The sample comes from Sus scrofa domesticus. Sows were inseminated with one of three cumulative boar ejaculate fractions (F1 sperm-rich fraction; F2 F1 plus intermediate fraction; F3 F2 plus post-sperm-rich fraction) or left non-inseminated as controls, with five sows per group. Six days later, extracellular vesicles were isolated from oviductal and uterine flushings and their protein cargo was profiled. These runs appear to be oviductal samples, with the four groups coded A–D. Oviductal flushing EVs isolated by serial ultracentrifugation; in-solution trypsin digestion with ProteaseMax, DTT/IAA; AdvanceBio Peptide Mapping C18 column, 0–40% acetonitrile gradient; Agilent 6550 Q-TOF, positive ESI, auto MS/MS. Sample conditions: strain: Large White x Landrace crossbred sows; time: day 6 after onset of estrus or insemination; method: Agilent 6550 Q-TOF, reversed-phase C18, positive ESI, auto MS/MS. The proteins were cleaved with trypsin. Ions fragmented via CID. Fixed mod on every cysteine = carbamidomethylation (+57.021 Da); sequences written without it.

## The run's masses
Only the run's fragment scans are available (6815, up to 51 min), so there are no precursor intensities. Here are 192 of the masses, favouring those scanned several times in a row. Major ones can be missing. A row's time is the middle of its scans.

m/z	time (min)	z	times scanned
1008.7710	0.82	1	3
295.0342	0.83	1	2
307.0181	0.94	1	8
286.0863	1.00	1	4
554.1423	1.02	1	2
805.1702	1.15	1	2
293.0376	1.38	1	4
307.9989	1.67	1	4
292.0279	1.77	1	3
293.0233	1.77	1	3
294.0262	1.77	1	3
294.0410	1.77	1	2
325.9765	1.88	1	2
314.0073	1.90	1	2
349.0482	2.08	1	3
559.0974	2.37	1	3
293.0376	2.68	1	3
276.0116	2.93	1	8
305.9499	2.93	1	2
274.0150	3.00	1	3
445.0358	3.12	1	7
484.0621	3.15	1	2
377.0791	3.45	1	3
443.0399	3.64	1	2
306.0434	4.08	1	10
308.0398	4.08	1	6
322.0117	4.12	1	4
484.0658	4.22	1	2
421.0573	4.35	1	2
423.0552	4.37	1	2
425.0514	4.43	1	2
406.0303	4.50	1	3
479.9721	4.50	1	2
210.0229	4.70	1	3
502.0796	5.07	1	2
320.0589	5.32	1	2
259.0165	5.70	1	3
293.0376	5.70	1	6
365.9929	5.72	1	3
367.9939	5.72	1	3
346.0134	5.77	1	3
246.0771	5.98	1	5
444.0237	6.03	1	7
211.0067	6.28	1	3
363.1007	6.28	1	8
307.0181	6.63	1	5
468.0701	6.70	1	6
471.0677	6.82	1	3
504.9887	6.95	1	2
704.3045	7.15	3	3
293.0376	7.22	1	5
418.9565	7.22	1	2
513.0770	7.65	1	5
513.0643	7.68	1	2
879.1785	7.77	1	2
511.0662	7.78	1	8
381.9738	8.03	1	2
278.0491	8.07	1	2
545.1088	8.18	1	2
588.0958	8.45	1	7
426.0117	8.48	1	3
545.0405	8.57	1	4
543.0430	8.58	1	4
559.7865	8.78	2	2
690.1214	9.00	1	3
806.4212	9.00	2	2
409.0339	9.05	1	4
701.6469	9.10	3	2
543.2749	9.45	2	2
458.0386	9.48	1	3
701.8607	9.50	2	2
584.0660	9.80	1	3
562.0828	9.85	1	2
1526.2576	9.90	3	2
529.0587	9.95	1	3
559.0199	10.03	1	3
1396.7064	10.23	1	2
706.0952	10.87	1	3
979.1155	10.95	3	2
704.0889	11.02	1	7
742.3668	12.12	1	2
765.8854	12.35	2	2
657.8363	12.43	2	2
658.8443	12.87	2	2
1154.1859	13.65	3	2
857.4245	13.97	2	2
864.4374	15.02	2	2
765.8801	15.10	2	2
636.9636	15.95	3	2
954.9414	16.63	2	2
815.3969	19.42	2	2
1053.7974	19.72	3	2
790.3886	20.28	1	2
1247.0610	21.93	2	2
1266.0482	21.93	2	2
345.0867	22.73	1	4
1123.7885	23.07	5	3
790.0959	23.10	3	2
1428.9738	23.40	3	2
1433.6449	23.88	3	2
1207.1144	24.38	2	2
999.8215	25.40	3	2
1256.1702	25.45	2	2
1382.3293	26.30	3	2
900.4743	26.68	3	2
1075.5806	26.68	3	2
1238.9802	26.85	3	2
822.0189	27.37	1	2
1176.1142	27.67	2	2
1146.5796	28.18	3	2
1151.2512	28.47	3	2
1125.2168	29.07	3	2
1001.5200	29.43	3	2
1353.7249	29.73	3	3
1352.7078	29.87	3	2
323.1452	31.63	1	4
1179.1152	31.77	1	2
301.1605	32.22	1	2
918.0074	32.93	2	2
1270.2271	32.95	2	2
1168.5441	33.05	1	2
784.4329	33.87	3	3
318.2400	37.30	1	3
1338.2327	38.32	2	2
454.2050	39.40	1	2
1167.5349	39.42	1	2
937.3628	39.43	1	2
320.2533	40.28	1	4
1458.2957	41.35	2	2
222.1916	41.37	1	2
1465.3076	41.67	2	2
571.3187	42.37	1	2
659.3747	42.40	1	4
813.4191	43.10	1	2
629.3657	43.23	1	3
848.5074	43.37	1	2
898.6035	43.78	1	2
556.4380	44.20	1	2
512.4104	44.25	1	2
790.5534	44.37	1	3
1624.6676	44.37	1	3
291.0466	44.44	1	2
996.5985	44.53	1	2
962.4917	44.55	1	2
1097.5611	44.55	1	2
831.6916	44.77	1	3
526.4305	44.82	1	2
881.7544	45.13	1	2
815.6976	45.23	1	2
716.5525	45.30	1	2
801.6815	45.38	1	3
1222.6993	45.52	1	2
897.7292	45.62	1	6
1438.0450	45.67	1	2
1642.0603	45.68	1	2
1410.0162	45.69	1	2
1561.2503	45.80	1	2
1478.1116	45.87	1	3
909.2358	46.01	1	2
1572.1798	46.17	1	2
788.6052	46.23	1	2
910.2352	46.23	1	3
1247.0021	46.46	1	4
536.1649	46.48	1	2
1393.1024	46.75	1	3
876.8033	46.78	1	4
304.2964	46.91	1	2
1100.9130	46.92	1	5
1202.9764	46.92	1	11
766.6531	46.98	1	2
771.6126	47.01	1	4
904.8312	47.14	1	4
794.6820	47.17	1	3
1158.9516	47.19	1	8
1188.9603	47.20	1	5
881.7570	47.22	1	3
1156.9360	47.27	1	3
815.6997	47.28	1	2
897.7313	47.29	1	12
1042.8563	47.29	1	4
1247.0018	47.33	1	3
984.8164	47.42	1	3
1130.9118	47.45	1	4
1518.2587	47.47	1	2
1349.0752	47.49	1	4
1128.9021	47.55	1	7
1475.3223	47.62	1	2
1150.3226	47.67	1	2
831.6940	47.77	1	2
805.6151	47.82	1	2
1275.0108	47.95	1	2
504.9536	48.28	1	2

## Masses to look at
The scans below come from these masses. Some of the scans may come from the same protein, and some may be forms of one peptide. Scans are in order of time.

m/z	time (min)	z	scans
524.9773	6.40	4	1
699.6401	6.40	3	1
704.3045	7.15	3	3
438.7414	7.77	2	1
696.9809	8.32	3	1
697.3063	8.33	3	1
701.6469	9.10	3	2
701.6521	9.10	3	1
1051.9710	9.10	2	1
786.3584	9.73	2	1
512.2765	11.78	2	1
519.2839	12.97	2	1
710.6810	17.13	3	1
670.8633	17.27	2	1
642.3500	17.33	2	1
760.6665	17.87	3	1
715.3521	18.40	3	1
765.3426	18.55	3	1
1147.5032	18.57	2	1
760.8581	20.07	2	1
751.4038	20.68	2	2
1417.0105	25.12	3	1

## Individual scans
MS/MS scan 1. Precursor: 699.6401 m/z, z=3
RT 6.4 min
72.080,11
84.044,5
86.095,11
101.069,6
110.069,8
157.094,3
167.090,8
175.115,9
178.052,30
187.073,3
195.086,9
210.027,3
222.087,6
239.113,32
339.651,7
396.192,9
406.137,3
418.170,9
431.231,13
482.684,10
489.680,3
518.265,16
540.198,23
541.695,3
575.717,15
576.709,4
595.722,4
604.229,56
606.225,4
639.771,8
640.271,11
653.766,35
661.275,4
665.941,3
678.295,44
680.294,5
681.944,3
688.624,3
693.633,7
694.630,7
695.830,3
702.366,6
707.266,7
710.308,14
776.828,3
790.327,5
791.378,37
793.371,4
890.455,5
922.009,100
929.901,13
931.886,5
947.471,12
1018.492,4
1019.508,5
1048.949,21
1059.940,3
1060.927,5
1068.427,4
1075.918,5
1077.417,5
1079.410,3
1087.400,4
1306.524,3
Rank 1: THNCGHQEDAGVICSGAQR, confident, 99%
From: Scavenger receptor cysteine-rich domain-containing protein DMBT1 (DMBT1, Q4A3R3)
Peak labels:
- y4+, 431.231
- y5+, 518.265
- y6+, 678.295
- y6++, 339.651
- y7+, 791.378
- y7++, 396.192
- y8+, 890.455
- y9+, 947.471
- y10+, 1018.492
- y13++, 695.830
- y17++, 929.901
- b2+, 239.113
- b6+, 707.266
- b7++, 418.170
- b8++, 482.684
- b9+, 1079.410
- b9++, 540.198
- b10++, 575.717
- b11++, 604.229
- b12+, 1306.524
- b12++, 653.766
- b13++, 710.308
- b14++, 790.327
- y6-NH3+, 661.275
- b11-NH3++, 595.722
- precursor-H2O+++, 693.633
- precursor++, 1048.949
- internal GH, 195.086
- imm(V), 72.080
- imm(E-H2O), 84.044
- imm(L/I), 86.095
- imm(Q), 101.069
- imm(H), 110.069

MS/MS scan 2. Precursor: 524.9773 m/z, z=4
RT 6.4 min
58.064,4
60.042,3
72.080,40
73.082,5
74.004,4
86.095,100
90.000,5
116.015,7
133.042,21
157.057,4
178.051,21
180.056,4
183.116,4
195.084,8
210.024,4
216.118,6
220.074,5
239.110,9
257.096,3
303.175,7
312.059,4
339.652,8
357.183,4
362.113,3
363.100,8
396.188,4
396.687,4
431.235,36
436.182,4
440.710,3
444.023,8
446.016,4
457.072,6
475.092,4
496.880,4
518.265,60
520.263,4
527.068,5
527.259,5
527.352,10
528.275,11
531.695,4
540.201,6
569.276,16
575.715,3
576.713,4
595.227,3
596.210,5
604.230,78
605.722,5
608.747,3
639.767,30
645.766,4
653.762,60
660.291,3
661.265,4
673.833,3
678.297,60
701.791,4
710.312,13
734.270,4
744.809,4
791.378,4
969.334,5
The same neutral mass as scan 1, in a different charge state and at about the same time. Shared peaks include scan 1's b12++, b13++, y4+, y5+, y6+, y6++, y7+ and y7++.
Rank 1: THNCGHQEDAGVICSGAQR, confident, 99%
From: Scavenger receptor cysteine-rich domain-containing protein DMBT1 (DMBT1, Q4A3R3)
Peak labels:
- y2+, 303.175
- y4+, 431.235
- y4++, 216.118
- y5+, 518.265
- y6+, 678.297
- y6++, 339.652
- y7+, 791.378
- y7++, 396.188
- b2+, 239.110
- b4++, 257.096
- b9++, 540.201
- b10++, 575.715
- b11++, 604.230
- b12++, 653.762
- b12+++, 436.182
- b13++, 710.312
- y3-NH3+, 357.183
- y6-H2O+, 660.291
- y6-NH3+, 661.265
- b9-NH3++, 531.695
- b11-H2O++, 595.227
- b13-NH3++, 701.791
- imm(V), 72.080
- imm(L/I), 86.095
- imm(C(cam)), 133.042
- imm(V) 13C, 73.082

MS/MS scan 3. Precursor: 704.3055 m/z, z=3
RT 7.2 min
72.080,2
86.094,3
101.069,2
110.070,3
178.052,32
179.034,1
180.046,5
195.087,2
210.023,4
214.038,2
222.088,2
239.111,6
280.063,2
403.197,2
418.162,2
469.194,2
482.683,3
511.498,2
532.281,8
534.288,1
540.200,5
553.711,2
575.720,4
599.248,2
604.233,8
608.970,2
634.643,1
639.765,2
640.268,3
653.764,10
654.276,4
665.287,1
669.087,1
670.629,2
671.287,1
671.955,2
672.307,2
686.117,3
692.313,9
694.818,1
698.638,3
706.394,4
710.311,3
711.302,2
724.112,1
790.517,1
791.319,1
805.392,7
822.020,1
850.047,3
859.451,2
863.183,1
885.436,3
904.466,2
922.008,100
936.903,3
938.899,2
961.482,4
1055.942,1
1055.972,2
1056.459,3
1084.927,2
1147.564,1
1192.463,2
Compared with scan 1, this peptide measures about 14.00 Da heavier. The peaks in common include that scan's b2+, b7++, b8++, b9++, b10++, b11++, b12++ and b13++. Shifted by that mass, divided by the ion's charge: that scan's y7+ to 805.392, y7++ to 403.197, y8+ to 904.466, y9+ to 961.482, y17++ to 936.903.
Rank 1: THNCGHQEDAGVICSGAQR[Methyl], fairly confident, 85% / anything else, doubtful, 15%
From: Scavenger receptor cysteine-rich domain-containing protein DMBT1 (DMBT1, Q4A3R3)
Peak labels:
- y5+, 532.281
- y6+, 692.313
- y7+, 805.392
- y7++, 403.197
- y8+, 904.466
- y9+, 961.482
- y11+, 1147.564
- y17++, 936.903
- y18+++, 670.629
- b2+, 239.111
- b7++, 418.162
- b8++, 482.683
- b9++, 540.200
- b10++, 575.720
- b11++, 604.233
- b12++, 653.764
- b13++, 710.311
- precursor-NH3+++, 698.638
- imm(V), 72.080
- imm(L/I), 86.094
- imm(H), 110.070

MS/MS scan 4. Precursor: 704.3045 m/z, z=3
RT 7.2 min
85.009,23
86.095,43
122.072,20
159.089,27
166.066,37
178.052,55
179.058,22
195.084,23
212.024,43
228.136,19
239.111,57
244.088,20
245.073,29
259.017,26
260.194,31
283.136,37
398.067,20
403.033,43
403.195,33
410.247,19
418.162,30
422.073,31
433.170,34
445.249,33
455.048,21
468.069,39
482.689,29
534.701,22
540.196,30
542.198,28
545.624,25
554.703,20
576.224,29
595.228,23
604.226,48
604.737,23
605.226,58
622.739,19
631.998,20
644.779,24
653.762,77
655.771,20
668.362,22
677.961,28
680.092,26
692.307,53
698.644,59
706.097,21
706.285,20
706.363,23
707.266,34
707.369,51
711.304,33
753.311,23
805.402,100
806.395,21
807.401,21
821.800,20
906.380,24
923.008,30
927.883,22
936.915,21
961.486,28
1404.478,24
The same precursor as scan 3 and at about the same time. The peaks in common include scan 3's b9++, b11++, b12++, y6+, y7+, y7++, y9+ and y17++.
Rank 1: THNCGHQEDAGVICSGAQR[Methyl], fairly confident, 85% / anything else, doubtful, 15%
From: Scavenger receptor cysteine-rich domain-containing protein DMBT1 (DMBT1, Q4A3R3)
Peak labels:
- y4+, 445.249
- y6+, 692.307
- y7+, 805.402
- y7++, 403.195
- y9+, 961.486
- y17++, 936.915
- b2+, 239.111
- b6+, 707.266
- b7++, 418.162
- b8++, 482.689
- b9++, 540.196
- b11++, 604.226
- b12++, 653.762
- y17-H2O++, 927.883
- b11-H2O++, 595.228
- precursor-NH3+++, 698.644
- imm(L/I), 86.095

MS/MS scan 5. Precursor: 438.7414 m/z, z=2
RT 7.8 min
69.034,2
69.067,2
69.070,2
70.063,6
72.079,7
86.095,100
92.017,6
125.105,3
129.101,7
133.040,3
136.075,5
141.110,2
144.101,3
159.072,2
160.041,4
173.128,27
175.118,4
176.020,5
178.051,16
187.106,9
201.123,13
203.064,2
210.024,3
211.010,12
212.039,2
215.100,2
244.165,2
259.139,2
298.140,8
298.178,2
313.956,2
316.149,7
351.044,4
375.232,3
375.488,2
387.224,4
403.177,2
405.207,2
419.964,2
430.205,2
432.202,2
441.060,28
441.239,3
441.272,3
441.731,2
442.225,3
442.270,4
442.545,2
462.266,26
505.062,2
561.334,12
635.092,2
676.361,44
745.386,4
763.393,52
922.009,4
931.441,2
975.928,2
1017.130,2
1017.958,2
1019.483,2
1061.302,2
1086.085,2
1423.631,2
Rank 1: ISDVSVTR, confident, 99%
From: Scavenger receptor cysteine-rich domain-containing protein DMBT1 (DMBT1, Q4A3R3)
Peak labels:
- y1+, 175.118
- y3+, 375.232
- y4+, 462.266
- y5+, 561.334
- y6+, 676.361
- y7+, 763.393
- b2+, 201.123
- b3+, 316.149
- y2-NH3+, 259.139
- y7-H2O+, 745.386
- b3-H2O+, 298.140
- a2+, 173.128
- internal VS, 187.106
- internal SD, 203.064
- internal VSVT, 387.224
- imm(V), 72.079
- imm(L/I), 86.095

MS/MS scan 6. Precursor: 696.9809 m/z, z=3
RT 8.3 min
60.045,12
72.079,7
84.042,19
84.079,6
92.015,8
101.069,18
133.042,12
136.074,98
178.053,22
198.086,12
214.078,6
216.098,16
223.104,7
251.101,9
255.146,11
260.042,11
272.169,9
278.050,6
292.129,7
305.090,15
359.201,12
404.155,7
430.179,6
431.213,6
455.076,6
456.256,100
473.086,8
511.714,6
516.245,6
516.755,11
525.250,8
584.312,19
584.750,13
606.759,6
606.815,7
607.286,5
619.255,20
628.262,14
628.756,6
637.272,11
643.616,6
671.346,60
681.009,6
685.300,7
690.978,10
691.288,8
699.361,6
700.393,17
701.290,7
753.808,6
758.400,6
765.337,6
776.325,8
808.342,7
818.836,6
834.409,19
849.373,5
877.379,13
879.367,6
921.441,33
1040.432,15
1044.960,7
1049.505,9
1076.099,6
Rank 1: SGCVKDETYQSYSQPSPR, confident, 99%
From: Scavenger receptor cysteine-rich domain-containing protein DMBT1 (DMBT1, Q4A3R3)
Peak labels:
- y2+, 272.169
- y3+, 359.201
- y4+, 456.256
- y5+, 584.312
- y6+, 671.346
- y7+, 834.409
- y8+, 921.441
- y9+, 1049.505
- y9++, 525.250
- b3+, 305.090
- b4+, 404.155
- b7+, 776.325
- b8+, 877.379
- b9+, 1040.432
- b10++, 584.750
- b11++, 628.262
- y2-NH3+, 255.146
- y9-H2O++, 516.245
- b8-H2O++, 430.179
- b9-H2O++, 511.714
- b11-H2O++, 619.255
- b12-NH3++, 701.290
- b14-H2O++, 808.342
- a1+, 60.045
- a8+, 849.373
- precursor-H2O+++, 690.978
- precursor++, 1044.960
- internal QS-H2O, 198.086
- internal QS, 216.098
- internal SY, 251.101
- internal YQ, 292.129
- imm(V), 72.079
- imm(C(cam)), 133.042
- imm(Y), 136.074

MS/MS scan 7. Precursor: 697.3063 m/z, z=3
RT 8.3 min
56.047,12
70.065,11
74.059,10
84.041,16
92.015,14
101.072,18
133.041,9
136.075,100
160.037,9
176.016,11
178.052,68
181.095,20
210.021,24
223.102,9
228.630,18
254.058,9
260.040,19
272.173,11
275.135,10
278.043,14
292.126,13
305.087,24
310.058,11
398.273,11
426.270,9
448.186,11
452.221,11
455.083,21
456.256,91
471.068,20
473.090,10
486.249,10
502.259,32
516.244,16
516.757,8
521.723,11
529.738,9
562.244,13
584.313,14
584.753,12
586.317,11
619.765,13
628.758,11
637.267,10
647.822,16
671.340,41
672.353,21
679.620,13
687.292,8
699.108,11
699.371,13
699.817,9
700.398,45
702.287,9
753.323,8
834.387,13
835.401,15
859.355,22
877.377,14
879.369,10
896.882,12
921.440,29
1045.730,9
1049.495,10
Rank 1: SGCVKDETYQSYSQPSPR as its M+1 isotope, tentative, 55% / anything else, tentative, 45%
From: Scavenger receptor cysteine-rich domain-containing protein DMBT1 (DMBT1, Q4A3R3), if the peptide is right
Peak labels:
- y2+, 272.173
- y4+, 456.256
- y4++, 228.630
- y5+, 584.313
- y6+, 671.340
- y8+, 921.440
- y9+, 1049.495
- b3+, 305.087
- b8+, 877.377
- b10++, 584.753
- b13++, 753.323
- y8-H2O++, 452.221
- y9-H2O++, 516.244
- y14-H2O++, 834.387
- b8-H2O+, 859.355
- b11-NH3++, 619.765
- internal YQ, 292.126
- imm(P), 70.065
- imm(T), 74.059
- imm(Q), 101.072
- imm(Y), 136.075

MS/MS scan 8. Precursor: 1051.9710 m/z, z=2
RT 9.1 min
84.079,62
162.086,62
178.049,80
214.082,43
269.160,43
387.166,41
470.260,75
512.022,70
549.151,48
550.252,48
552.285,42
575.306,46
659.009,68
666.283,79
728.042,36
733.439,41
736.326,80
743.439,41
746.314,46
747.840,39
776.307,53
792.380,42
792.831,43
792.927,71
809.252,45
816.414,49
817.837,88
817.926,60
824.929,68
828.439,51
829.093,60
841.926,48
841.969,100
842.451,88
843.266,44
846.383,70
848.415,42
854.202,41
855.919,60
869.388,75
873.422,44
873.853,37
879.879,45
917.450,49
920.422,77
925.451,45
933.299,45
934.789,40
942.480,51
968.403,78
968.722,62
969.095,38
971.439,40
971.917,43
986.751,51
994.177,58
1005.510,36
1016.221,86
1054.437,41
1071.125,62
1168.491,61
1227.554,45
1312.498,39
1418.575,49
Rank 1: no reliable match

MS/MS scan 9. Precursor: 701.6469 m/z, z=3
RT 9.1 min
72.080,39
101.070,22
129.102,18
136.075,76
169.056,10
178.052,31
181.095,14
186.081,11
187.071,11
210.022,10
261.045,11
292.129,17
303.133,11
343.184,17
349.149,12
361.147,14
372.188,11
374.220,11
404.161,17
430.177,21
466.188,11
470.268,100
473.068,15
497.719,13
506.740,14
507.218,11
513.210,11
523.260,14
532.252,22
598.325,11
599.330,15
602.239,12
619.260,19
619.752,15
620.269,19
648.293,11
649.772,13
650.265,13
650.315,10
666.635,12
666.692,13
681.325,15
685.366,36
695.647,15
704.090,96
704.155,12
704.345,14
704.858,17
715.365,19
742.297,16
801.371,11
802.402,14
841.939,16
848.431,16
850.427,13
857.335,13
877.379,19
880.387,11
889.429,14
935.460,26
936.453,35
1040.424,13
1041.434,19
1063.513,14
Compared with scan 6, the neutral mass is about 14.00 Da heavier. Shared peaks include scan 6's b4+, b8+ and b9+. Moved by the same mass: that scan's y8+ to 935.460, y9+ to 1063.513.
Rank 1: SGCVKDETYQSYSQPSPR[Methyl], fairly confident, 85% / anything else, doubtful, 15%
From: Scavenger receptor cysteine-rich domain-containing protein DMBT1 (DMBT1, Q4A3R3)
Peak labels:
- y4+, 470.268
- y5+, 598.325
- y6+, 685.366
- y6++, 343.184
- y7+, 848.431
- y8+, 935.460
- y9+, 1063.513
- b4+, 404.161
- b5+, 532.252
- b8+, 877.379
- b9+, 1040.424
- y9-H2O++, 523.260
- b8-H2O++, 430.177
- b11-H2O++, 619.260
- b11-NH3++, 619.752
- precursor-H2O+++, 695.647
- internal QSYS, 466.188
- imm(V), 72.080
- imm(Q), 101.070
- imm(Y), 136.075

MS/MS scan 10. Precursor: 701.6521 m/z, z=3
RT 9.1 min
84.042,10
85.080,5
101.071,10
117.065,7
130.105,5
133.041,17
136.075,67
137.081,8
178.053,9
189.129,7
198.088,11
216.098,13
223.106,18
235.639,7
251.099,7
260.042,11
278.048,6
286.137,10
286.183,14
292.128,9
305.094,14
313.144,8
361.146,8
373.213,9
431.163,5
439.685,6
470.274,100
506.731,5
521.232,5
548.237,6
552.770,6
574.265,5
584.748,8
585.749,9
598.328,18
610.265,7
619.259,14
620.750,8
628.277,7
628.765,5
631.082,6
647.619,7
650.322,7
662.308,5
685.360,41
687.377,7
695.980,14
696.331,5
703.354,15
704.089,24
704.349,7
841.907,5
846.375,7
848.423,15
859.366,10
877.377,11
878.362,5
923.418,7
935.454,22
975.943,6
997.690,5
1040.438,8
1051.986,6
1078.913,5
The same precursor as scan 9 and at about the same time. Shared peaks include scan 9's b8+, b9+, y4+, y5+, y6+, y7+ and y8+.
Rank 1: SGCVKDETYQSYSQPSPR[Methyl], fairly confident, 90%
From: Scavenger receptor cysteine-rich domain-containing protein DMBT1 (DMBT1, Q4A3R3)
Peak labels:
- y2+, 286.183
- y3+, 373.213
- y4+, 470.274
- y4++, 235.639
- y5+, 598.328
- y6+, 685.360
- y7+, 848.423
- y8+, 935.454
- b3+, 305.094
- b8+, 877.377
- b9+, 1040.438
- b10++, 584.748
- b11++, 628.277
- b8-H2O+, 859.366
- b11-H2O++, 619.259
- a2+, 117.065
- precursor-NH3+++, 695.980
- internal QS-H2O, 198.088
- internal QS, 216.098
- internal SY-CO, 223.106
- internal SY, 251.099
- internal YQ, 292.128
- imm(Q), 101.071
- imm(C(cam)), 133.041
- imm(Y), 136.075

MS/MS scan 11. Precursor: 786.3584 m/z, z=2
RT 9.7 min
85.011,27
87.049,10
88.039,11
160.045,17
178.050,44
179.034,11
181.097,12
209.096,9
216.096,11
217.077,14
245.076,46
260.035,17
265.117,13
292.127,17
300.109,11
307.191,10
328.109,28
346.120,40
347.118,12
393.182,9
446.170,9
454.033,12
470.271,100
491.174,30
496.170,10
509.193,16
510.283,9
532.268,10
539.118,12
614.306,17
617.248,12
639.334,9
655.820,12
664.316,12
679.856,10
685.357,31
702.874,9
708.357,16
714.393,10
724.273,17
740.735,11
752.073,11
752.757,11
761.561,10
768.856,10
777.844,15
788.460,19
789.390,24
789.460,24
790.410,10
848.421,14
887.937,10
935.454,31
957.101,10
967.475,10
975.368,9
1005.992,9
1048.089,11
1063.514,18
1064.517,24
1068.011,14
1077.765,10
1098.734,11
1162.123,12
Against scan 9, the neutral mass is about 531.22 Da lighter. Shared peaks include scan 9's y4+, y6+, y7+, y8+ and y9+.
Rank 1: DETYQSYSQPSPR[Methyl], fairly confident, 85% / anything else, doubtful, 15%
From: Scavenger receptor cysteine-rich domain-containing protein DMBT1 (DMBT1, Q4A3R3)
Peak labels:
- y4+, 470.271
- y6+, 685.357
- y7+, 848.421
- y8+, 935.454
- y9+, 1063.514
- y11++, 664.316
- b2+, 245.076
- b3+, 346.120
- b4+, 509.193
- b6+, 724.273
- b3-H2O+, 328.109
- b4-H2O+, 491.174
- a1+, 88.039
- precursor-NH3++, 777.844

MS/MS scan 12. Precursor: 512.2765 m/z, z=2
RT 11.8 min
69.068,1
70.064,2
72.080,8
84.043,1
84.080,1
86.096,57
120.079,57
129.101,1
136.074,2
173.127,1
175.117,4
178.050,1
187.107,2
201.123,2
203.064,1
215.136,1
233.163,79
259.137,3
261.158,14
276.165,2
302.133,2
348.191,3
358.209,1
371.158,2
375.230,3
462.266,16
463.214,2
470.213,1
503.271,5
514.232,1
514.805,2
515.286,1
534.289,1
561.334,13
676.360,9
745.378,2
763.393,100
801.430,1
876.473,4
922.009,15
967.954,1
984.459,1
Compared with scan 5, the neutral mass is about 147.07 Da heavier. Recurring here: that scan's y1+, y3+, y4+, y5+, y6+ and y7+. Shifted by that mass: scan 5's b2+ to 348.191 (b3+ here), b3+ to 463.214 (b4+ here).
Rank 1: FISDVSVTR, confident, 99%
From: Scavenger receptor cysteine-rich domain-containing protein DMBT1 (DMBT1, Q4A3R3)
Peak labels:
- y1+, 175.117
- y2+, 276.165
- y3+, 375.230
- y4+, 462.266
- y5+, 561.334
- y6+, 676.360
- y7+, 763.393
- y8+, 876.473
- b2+, 261.158
- b3+, 348.191
- b4+, 463.214
- y2-NH3+, 259.137
- y3-NH3+, 358.209
- y7-H2O+, 745.378
- a2+, 233.163
- precursor-H2O++, 503.271
- internal IS-CO, 173.127
- internal VS, 187.107
- internal IS, 201.123
- internal SD, 203.064
- internal SDV, 302.133
- imm(V), 72.080
- imm(L/I), 86.096
- imm(F), 120.079

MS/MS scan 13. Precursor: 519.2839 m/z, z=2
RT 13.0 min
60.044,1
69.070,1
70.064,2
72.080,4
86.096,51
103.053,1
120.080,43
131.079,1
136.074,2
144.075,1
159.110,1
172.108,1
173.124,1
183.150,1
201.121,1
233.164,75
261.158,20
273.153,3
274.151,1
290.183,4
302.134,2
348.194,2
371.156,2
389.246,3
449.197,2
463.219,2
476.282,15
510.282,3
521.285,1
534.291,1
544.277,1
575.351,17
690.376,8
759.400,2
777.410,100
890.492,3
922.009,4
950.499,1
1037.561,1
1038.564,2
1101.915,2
Relative to scan 12, this peptide measures about 14.01 Da heavier. Shared peaks include that scan's b2+, b3+ and b4+. Shifted by that mass: that scan's y2+ to 290.183, y3+ to 389.246, y4+ to 476.282, y5+ to 575.351, y6+ to 690.376.
Rank 1: FISDVSVTR[Methyl], fairly confident, 90%
From: Scavenger receptor cysteine-rich domain-containing protein DMBT1 (DMBT1, Q4A3R3)
Peak labels:
- y2+, 290.183
- y3+, 389.246
- y4+, 476.282
- y5+, 575.351
- y6+, 690.376
- y7+, 777.410
- y8+, 890.492
- b2+, 261.158
- b3+, 348.194
- b4+, 463.219
- y1-NH3+, 172.108
- y2-NH3+, 273.153
- y7-H2O+, 759.400
- b5-H2O+, 544.277
- a2+, 233.164
- precursor-H2O++, 510.282
- precursor+, 1037.561
- internal IS, 201.121
- internal SDV, 302.134
- imm(S), 60.044
- imm(V), 72.080
- imm(L/I), 86.096
- imm(F), 120.080
- precursor+ 13C, 1038.564

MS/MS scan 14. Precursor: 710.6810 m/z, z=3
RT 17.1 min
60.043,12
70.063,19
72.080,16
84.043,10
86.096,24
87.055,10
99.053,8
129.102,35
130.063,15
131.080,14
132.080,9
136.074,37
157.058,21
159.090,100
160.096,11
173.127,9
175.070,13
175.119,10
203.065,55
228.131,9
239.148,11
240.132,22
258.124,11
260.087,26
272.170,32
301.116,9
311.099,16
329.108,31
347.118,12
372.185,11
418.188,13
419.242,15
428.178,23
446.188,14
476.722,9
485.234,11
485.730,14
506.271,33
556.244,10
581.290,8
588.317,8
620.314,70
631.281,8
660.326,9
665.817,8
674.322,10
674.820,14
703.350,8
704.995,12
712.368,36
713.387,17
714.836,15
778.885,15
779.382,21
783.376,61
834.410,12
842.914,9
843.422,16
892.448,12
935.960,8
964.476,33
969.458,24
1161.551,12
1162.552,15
Rank 1: SDGSVQKPGFSAWYNSFPR, confident, 99%
From: Scavenger receptor cysteine-rich domain-containing protein DMBT1 (DMBT1, Q4A3R3)
Peak labels:
- y1+, 175.119
- y2+, 272.170
- y3+, 419.242
- y4+, 506.271
- y5+, 620.314
- y6+, 783.376
- y7+, 969.458
- y7++, 485.234
- y12++, 714.836
- y13++, 778.885
- y14++, 842.914
- y15++, 892.448
- y16++, 935.960
- y17++, 964.476
- b2+, 203.065
- b3+, 260.087
- b4+, 347.118
- b5+, 446.188
- b12+, 1161.551
- b13++, 674.322
- y7-NH3++, 476.722
- b4-H2O+, 329.108
- b5-H2O+, 428.178
- a2+, 175.070
- precursor-NH3+++, 704.995
- internal AW, 258.124
- internal GSVQ, 372.185
- imm(S), 60.043
- imm(P), 70.063
- imm(V), 72.080
- imm(Q-NH3), 84.043
- imm(N), 87.055
- imm(Y), 136.074
- imm(W), 159.090
- b13++ 13C, 674.820
- y13++ 13C, 779.382
- y14++ 13C, 843.422
- b12+ 13C, 1162.552

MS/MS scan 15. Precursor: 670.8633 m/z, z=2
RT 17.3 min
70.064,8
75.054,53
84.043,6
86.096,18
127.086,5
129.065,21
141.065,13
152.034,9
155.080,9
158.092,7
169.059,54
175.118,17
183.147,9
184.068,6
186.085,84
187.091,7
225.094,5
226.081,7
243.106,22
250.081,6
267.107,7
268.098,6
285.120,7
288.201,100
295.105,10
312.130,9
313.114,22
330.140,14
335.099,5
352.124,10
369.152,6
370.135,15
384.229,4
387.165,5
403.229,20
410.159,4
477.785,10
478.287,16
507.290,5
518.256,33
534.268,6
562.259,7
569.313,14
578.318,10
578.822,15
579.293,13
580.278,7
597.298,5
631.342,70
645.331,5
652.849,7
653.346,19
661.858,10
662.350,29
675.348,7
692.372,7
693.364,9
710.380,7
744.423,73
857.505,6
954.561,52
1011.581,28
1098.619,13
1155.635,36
Rank 1: GQGSGPILLDDLR, confident, 98%
From: Scavenger receptor cysteine-rich domain-containing protein DMBT1 (DMBT1, Q4A3R3)
Peak labels:
- y1+, 175.118
- y2+, 288.201
- y3+, 403.229
- y4+, 518.256
- y5+, 631.342
- y6+, 744.423
- y7+, 857.505
- y8+, 954.561
- y8++, 477.785
- y9+, 1011.581
- y10+, 1098.619
- y11+, 1155.635
- y11++, 578.318
- b2+, 186.085
- b3+, 243.106
- b4+, 330.140
- b5+, 387.165
- b7+, 597.298
- b8+, 710.380
- y11-H2O++, 569.313
- b2-NH3+, 169.059
- b3-NH3+, 226.081
- b4-H2O+, 312.130
- b4-NH3+, 313.114
- b5-H2O+, 369.152
- b5-NH3+, 370.135
- b7-H2O+, 579.293
- b7-NH3+, 580.278
- b8-H2O+, 692.372
- b8-NH3+, 693.364
- a2+, 158.092
- precursor-H2O++, 661.858
- precursor-NH3++, 662.350
- internal GP-CO, 127.086
- internal GP, 155.080
- imm(P), 70.064
- imm(Q-NH3), 84.043
- imm(L/I), 86.096
- b2+ 13C, 187.091

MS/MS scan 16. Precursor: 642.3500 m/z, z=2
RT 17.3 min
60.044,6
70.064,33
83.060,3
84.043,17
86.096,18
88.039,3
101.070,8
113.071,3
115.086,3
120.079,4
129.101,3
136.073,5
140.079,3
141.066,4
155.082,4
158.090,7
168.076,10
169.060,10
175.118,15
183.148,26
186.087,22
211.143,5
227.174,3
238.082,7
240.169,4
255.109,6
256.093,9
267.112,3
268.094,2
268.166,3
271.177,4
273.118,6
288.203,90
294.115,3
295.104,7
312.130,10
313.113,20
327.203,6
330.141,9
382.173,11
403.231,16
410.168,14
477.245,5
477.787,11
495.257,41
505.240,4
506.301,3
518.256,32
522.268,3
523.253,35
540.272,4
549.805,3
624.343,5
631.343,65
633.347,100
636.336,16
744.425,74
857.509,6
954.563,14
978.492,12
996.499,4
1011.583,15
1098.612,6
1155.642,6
Relative to scan 15, the neutral mass is about 57.03 Da lighter. Recurring here: scan 15's y5+, y6+, y7+, y8+, y8++, y9+, y10+ and y11+. Shifted by that mass, divided by the ion's charge: that scan's b4+ to 273.118 (b3+ here), b5+ to 330.141 (b4+ here), b7+ to 540.272 (b6+ here), y11++ to 549.805 (y10++ here).
Rank 1: QGSGPILLDDLR, confident, 99%
From: Scavenger receptor cysteine-rich domain-containing protein DMBT1 (DMBT1, Q4A3R3)
Peak labels:
- y1+, 175.118
- y2+, 288.203
- y3+, 403.231
- y4+, 518.256
- y5+, 631.343
- y6+, 744.425
- y7+, 857.509
- y8+, 954.563
- y8++, 477.787
- y9+, 1011.583
- y9++, 506.301
- y10+, 1098.612
- y10++, 549.805
- y11+, 1155.642
- b2+, 186.087
- b3+, 273.118
- b4+, 330.141
- b6+, 540.272
- b10+, 996.499
- y2-NH3+, 271.177
- b2-H2O+, 168.076
- b2-NH3+, 169.060
- b3-H2O+, 255.109
- b3-NH3+, 256.093
- b4-H2O+, 312.130
- b4-NH3+, 313.113
- b5-NH3+, 410.168
- b6-H2O+, 522.268
- b6-NH3+, 523.253
- b7-NH3+, 636.336
- b10-H2O+, 978.492
- a1+, 101.070
- a2+, 158.090
- precursor-H2O++, 633.347
- internal GP, 155.082
- internal PI-CO, 183.148
- internal PI, 211.143
- internal IL, 227.174
- internal GPI, 268.166
- imm(S), 60.044
- imm(P), 70.064
- imm(Q-NH3), 84.043
- imm(L/I), 86.096
- imm(D), 88.039

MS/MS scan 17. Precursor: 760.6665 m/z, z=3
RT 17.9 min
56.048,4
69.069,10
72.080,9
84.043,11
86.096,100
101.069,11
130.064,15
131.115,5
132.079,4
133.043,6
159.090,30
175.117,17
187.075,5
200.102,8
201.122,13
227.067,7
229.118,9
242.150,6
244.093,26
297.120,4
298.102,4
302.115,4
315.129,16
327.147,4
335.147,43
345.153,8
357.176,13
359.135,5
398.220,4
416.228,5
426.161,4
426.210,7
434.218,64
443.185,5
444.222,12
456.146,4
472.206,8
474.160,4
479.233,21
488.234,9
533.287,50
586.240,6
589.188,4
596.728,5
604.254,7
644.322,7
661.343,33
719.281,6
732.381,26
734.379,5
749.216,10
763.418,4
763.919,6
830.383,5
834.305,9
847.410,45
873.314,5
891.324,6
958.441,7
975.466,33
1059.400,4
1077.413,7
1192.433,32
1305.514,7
Rank 1: WGTVCDDGWDIQDAQVVCR, fairly confident, 95%
From: Scavenger receptor cysteine-rich domain-containing protein DMBT1 (DMBT1, Q4A3R3)
Peak labels:
- y1+, 175.117
- y2+, 335.147
- y3+, 434.218
- y4+, 533.287
- y5+, 661.343
- y6+, 732.381
- y7+, 847.410
- y8+, 975.466
- y8++, 488.234
- b3+, 345.153
- b4+, 444.222
- b5+, 604.254
- b6+, 719.281
- b7+, 834.305
- b8+, 891.324
- b9+, 1077.413
- b10+, 1192.433
- b11+, 1305.514
- y5-NH3+, 644.322
- y7-NH3+, 830.383
- y8-NH3+, 958.441
- y8-H2O++, 479.233
- b3-H2O+, 327.147
- b4-H2O+, 426.210
- b5-H2O+, 586.240
- b8-H2O+, 873.314
- b9-H2O+, 1059.400
- a4+, 416.228
- internal AQ, 200.102
- internal TV, 201.122
- internal DI, 229.118
- internal IQ, 242.150
- internal QD, 244.093
- internal WD, 302.115
- internal QDA, 315.129
- internal DIQ, 357.176
- internal DGW, 359.135
- internal QDAQ, 443.185
- internal DIQD, 472.206
- internal DDGW, 474.160
- imm(V), 72.080
- imm(Q-NH3), 84.043
- imm(L/I), 86.096
- imm(Q), 101.069
- imm(C(cam)), 133.043
- imm(W), 159.090

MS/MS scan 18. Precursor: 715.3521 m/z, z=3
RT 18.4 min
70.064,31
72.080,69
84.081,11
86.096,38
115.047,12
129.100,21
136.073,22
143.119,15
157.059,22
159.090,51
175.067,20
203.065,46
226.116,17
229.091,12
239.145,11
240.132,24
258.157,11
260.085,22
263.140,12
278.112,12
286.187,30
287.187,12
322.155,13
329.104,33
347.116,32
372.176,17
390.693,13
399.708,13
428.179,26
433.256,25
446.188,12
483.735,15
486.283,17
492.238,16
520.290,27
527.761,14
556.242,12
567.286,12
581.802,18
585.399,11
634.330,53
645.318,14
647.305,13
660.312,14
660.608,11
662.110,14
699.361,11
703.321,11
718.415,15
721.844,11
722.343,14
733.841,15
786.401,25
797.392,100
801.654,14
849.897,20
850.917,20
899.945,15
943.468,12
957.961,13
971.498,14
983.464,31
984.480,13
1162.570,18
Compared with scan 14, this peptide measures about 14.01 Da heavier. Shared peaks include scan 14's b2+, b3+, b4+ and b5+. Moved by the same mass: that scan's y2+ to 286.187, y3+ to 433.256, y4+ to 520.290, y5+ to 634.330, y6+ to 797.392.
Rank 1: SDGSVQKPGFSAWYNSFPR[Methyl], fairly confident, 90%
From: Scavenger receptor cysteine-rich domain-containing protein DMBT1 (DMBT1, Q4A3R3)
Peak labels:
- y2+, 286.187
- y3+, 433.256
- y4+, 520.290
- y5+, 634.330
- y6+, 797.392
- y7+, 983.464
- y7++, 492.238
- y8++, 527.761
- y12++, 721.844
- y17++, 971.498
- b2+, 203.065
- b3+, 260.085
- b4+, 347.116
- b5+, 446.188
- y6-NH3++, 390.693
- y7-NH3++, 483.735
- b4-H2O+, 329.104
- b5-H2O+, 428.179
- b6-H2O+, 556.242
- internal YN, 278.112
- imm(P), 70.064
- imm(V), 72.080
- imm(K-NH3), 84.081
- imm(Y), 136.073
- imm(W), 159.090
- y12++ 13C, 722.343

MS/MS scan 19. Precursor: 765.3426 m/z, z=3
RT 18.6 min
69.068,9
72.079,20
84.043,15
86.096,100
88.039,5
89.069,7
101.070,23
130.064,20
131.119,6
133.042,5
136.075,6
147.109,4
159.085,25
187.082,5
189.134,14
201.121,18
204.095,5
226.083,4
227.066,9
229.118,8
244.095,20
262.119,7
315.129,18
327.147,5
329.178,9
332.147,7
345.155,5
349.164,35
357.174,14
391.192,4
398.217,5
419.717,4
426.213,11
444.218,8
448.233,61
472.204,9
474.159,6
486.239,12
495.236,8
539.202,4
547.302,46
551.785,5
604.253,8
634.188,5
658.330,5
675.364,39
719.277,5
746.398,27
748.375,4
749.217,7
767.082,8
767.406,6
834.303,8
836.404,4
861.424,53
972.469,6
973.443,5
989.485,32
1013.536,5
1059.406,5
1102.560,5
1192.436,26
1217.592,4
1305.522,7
Against scan 17, the neutral mass is about 14.03 Da heavier. The peaks in common include that scan's b3+, b4+, b5+, b6+, b7+, b10+ and b11+. Shifted by that mass: that scan's y4+ to 547.302, y5+ to 675.364, y6+ to 746.398, y7+ to 861.424, y8+ to 989.485.
Rank 1: WGTVCDDGWDIQDAQVVCR[Methyl], fairly confident, 90%
From: Scavenger receptor cysteine-rich domain-containing protein DMBT1 (DMBT1, Q4A3R3)
Peak labels:
- y1+, 189.134
- y2+, 349.164
- y3+, 448.233
- y4+, 547.302
- y5+, 675.364
- y6+, 746.398
- y7+, 861.424
- y8+, 989.485
- y8++, 495.236
- y9+, 1102.560
- y9++, 551.785
- y10+, 1217.592
- b3+, 345.155
- b4+, 444.218
- b5+, 604.253
- b6+, 719.277
- b7+, 834.303
- b10+, 1192.436
- b11+, 1305.522
- y5-NH3+, 658.330
- y8-NH3+, 972.469
- y8-H2O++, 486.239
- b3-H2O+, 327.147
- b4-H2O+, 426.213
- b9-H2O+, 1059.406
- internal DI, 229.118
- internal QDA, 315.129
- internal DIQ, 357.174
- internal DIQD, 472.204
- internal DDGW, 474.159
- imm(V), 72.079
- imm(Q-NH3), 84.043
- imm(L/I), 86.096
- imm(D), 88.039
- imm(Q), 101.070
- imm(C(cam)), 133.042

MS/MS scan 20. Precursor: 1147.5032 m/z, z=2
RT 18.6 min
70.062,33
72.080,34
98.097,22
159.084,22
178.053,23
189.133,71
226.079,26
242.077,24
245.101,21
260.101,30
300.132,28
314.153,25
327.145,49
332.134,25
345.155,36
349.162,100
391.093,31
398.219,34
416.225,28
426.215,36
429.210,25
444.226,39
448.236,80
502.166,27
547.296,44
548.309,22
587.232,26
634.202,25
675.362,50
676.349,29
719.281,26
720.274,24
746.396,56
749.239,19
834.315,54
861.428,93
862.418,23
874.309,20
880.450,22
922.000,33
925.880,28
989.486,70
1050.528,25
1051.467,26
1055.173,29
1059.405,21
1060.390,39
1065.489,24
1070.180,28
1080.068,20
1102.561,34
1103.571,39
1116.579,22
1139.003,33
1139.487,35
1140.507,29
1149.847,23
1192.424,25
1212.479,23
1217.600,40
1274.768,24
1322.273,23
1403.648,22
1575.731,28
Same neutral mass as scan 19, in a different charge state and at about the same time. The peaks in common include scan 19's y3+, y4+, y5+, y6+, y7+, y8+, y9+ and y10+.
Rank 1: WGTVCDDGWDIQDAQVVCR[Methyl], fairly confident, 90%
From: Scavenger receptor cysteine-rich domain-containing protein DMBT1 (DMBT1, Q4A3R3)
Peak labels:
- y1+, 189.133
- y2+, 349.162
- y3+, 448.236
- y4+, 547.296
- y5+, 675.362
- y6+, 746.396
- y7+, 861.428
- y8+, 989.486
- y9+, 1102.561
- y10+, 1217.600
- y11+, 1403.648
- y13+, 1575.731
- y15++, 925.880
- b3+, 345.155
- b4+, 444.226
- b6+, 719.281
- b7+, 834.315
- b10+, 1192.424
- y2-NH3+, 332.134
- b3-H2O+, 327.145
- b4-H2O+, 426.215
- b9-H2O+, 1059.405
- precursor-NH3++, 1139.003
- internal CDD, 391.093
- imm(V), 72.080
- y9+ 13C, 1103.571

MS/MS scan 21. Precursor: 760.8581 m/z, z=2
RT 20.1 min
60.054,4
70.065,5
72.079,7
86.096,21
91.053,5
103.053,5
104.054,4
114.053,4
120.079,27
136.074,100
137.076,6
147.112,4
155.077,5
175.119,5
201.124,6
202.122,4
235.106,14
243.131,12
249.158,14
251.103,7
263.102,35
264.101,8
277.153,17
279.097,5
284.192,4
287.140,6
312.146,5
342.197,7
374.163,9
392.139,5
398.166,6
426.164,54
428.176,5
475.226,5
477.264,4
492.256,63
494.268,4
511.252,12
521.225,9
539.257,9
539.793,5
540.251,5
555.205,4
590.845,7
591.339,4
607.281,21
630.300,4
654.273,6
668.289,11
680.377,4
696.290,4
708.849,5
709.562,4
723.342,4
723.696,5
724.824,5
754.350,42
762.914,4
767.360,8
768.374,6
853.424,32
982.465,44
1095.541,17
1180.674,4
Rank 1: FDYIEVFDGPYR, confident, 99%
From: Scavenger receptor cysteine-rich domain-containing protein DMBT1 (DMBT1, Q4A3R3)
Peak labels:
- y1+, 175.119
- y4+, 492.256
- y5+, 607.281
- y6+, 754.350
- y7+, 853.424
- y8+, 982.465
- y9+, 1095.541
- b2+, 263.102
- b3+, 426.164
- b4+, 539.257
- b5+, 668.289
- b6+, 767.360
- y4-NH3+, 475.226
- a2+, 235.106
- a3+, 398.166
- a4+, 511.252
- internal YI-CO, 249.158
- internal DY-CO, 251.103
- internal YI, 277.153
- internal DY, 279.097
- internal DYIE, 521.225
- imm(P), 70.065
- imm(V), 72.079
- imm(L/I), 86.096
- imm(F), 120.079
- imm(Y), 136.074
- imm(Y) 13C, 137.076

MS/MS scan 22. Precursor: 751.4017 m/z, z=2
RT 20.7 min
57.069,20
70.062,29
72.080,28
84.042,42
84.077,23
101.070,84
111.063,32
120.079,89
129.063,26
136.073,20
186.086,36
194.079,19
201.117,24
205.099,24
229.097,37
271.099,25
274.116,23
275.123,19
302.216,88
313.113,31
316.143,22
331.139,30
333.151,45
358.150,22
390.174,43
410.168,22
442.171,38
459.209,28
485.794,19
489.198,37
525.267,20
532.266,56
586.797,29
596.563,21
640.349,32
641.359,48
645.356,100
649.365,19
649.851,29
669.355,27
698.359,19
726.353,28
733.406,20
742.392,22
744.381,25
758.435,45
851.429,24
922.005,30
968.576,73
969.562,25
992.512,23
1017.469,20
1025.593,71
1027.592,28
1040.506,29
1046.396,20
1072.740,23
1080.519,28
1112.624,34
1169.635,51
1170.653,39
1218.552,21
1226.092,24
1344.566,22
Rank 1: FGQGSGPILLDDLR[Methyl], fairly confident, 85% / anything else, doubtful, 15%
From: Scavenger receptor cysteine-rich domain-containing protein DMBT1 (DMBT1, Q4A3R3)
Peak labels:
- y2+, 302.216
- y4+, 532.266
- y5+, 645.356
- y6+, 758.435
- y8+, 968.576
- y9+, 1025.593
- y10+, 1112.624
- y11+, 1169.635
- y12++, 649.365
- b2+, 205.099
- b3+, 333.151
- b4+, 390.174
- b8+, 744.381
- y12-H2O++, 640.349
- y13-NH3++, 669.355
- b8-H2O+, 726.353
- precursor-H2O++, 742.392
- internal GQ, 186.086
- imm(Q), 101.070
- imm(F), 120.079

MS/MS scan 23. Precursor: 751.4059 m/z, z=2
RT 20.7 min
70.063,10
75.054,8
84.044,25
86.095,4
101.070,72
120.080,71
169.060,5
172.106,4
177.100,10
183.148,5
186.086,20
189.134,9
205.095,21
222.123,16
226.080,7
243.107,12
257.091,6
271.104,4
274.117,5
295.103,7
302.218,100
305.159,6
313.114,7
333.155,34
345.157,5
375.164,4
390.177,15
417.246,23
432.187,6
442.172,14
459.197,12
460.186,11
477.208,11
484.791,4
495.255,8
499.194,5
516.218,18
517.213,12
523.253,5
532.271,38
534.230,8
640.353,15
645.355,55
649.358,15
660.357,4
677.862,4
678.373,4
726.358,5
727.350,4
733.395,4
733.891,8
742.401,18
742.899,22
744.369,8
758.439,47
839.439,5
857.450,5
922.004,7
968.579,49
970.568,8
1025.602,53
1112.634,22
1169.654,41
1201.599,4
Same precursor as scan 22 and at about the same time. Shared peaks include scan 22's y4+, y5+, y6+, y8+, y9+, y10+, y11+ and y12++.
Rank 1: FGQGSGPILLDDLR[Methyl], fairly confident, 90%
From: Scavenger receptor cysteine-rich domain-containing protein DMBT1 (DMBT1, Q4A3R3)
Peak labels:
- y1+, 189.134
- y2+, 302.218
- y3+, 417.246
- y4+, 532.271
- y5+, 645.355
- y6+, 758.439
- y8+, 968.579
- y8++, 484.791
- y9+, 1025.602
- y10+, 1112.634
- y11+, 1169.654
- y12++, 649.358
- y13++, 677.862
- b2+, 205.095
- b3+, 333.155
- b4+, 390.177
- b5+, 477.208
- b6+, 534.230
- b8+, 744.369
- b9+, 857.450
- y1-NH3+, 172.106
- y12-H2O++, 640.353
- b5-H2O+, 459.197
- b5-NH3+, 460.186
- b6-H2O+, 516.218
- b8-H2O+, 726.358
- b9-H2O+, 839.439
- a2+, 177.100
- a3+, 305.159
- precursor-H2O++, 742.401
- internal GQ, 186.086
- internal GQG, 243.107
- imm(P), 70.063
- imm(Q-NH3), 84.044
- imm(L/I), 86.095
- imm(Q), 101.070
- imm(F), 120.080
- precursor-H2O++ 13C, 742.899

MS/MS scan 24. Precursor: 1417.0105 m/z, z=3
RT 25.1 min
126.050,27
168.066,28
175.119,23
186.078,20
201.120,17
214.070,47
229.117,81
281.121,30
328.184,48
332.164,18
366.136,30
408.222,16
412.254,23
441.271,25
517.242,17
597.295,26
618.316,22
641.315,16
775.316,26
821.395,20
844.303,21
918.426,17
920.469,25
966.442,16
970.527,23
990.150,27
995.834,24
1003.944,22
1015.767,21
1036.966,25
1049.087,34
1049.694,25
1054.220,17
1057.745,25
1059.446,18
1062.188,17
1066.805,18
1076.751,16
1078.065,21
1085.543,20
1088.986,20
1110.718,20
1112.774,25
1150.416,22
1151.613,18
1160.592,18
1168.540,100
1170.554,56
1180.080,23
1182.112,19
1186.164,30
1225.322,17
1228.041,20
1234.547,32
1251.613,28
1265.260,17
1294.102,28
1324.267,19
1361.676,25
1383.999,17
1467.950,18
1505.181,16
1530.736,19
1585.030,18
Rank 1: DLVIPGWEWSYQCQPQITSTQVTFTIPYSSCGTIQR as its M+2 isotope, tentative, 40% / DLVIPGWEWSYQCQPQITSTQ[Deamidated]VTFTIPYSSCGTIQR as its M+1 isotope, doubtful, 5% / anything else, tentative, 55%
Deamidation and a 13C precursor both add about 1 Da.
From: Scavenger receptor cysteine-rich domain-containing protein DMBT1 (DMBT1, Q4A3R3), if the peptide is right
Peak labels, taking the likeliest candidate:
- y1+, 175.119
- y7+, 821.395
- y10+, 1168.540
- y11++, 641.315
- b2+, 229.117
- b3+, 328.184
- b4+, 441.271
- y16-H2O++, 920.469
- a2+, 201.120

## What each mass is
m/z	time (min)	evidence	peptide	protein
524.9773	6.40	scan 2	THNCGHQEDAGVICSGAQR	DMBT1
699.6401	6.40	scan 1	THNCGHQEDAGVICSGAQR	DMBT1
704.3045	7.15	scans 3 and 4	THNCGHQEDAGVICSGAQR[Methyl]	DMBT1
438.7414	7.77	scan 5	ISDVSVTR	DMBT1
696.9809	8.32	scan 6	SGCVKDETYQSYSQPSPR	DMBT1
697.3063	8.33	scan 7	SGCVKDETYQSYSQPSPR as its M+1 isotope (uncertain)	DMBT1, if the peptide is right
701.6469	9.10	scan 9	SGCVKDETYQSYSQPSPR[Methyl]	DMBT1
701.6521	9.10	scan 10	SGCVKDETYQSYSQPSPR[Methyl]	DMBT1
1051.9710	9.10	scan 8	unknown	-
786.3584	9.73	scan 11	DETYQSYSQPSPR[Methyl]	DMBT1
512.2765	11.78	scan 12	FISDVSVTR	DMBT1
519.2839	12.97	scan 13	FISDVSVTR[Methyl]	DMBT1
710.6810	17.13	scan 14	SDGSVQKPGFSAWYNSFPR	DMBT1
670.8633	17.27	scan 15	GQGSGPILLDDLR	DMBT1
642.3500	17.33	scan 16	QGSGPILLDDLR	DMBT1
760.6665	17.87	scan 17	WGTVCDDGWDIQDAQVVCR	DMBT1
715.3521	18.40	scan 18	SDGSVQKPGFSAWYNSFPR[Methyl]	DMBT1
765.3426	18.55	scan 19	WGTVCDDGWDIQDAQVVCR[Methyl]	DMBT1
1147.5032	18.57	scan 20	WGTVCDDGWDIQDAQVVCR[Methyl]	DMBT1
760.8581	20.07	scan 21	FDYIEVFDGPYR	DMBT1
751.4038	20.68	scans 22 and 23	FGQGSGPILLDDLR[Methyl]	DMBT1
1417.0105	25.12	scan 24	DLVIPGWEWSYQCQPQITSTQVTFTIPYSSCGTIQR as its M+2 isotope (only a guess)	DMBT1, if the peptide is right

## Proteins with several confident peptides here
- Scans 1, 2, 3, 4, 5, 6, 9, 10, 11, 12, 13, 14, 15, 16, 17, 18, 19, 20, 21, 22 and 23: 11 peptides of Scavenger receptor cysteine-rich domain-containing protein DMBT1 (DMBT1, Q4A3R3). These scans cover residues 170-188, 287-300, 612-630, 658-676, 805-816, 843-851 and 1058-1075 of its 1204 residues. Scans 7 and 24 may belong here too.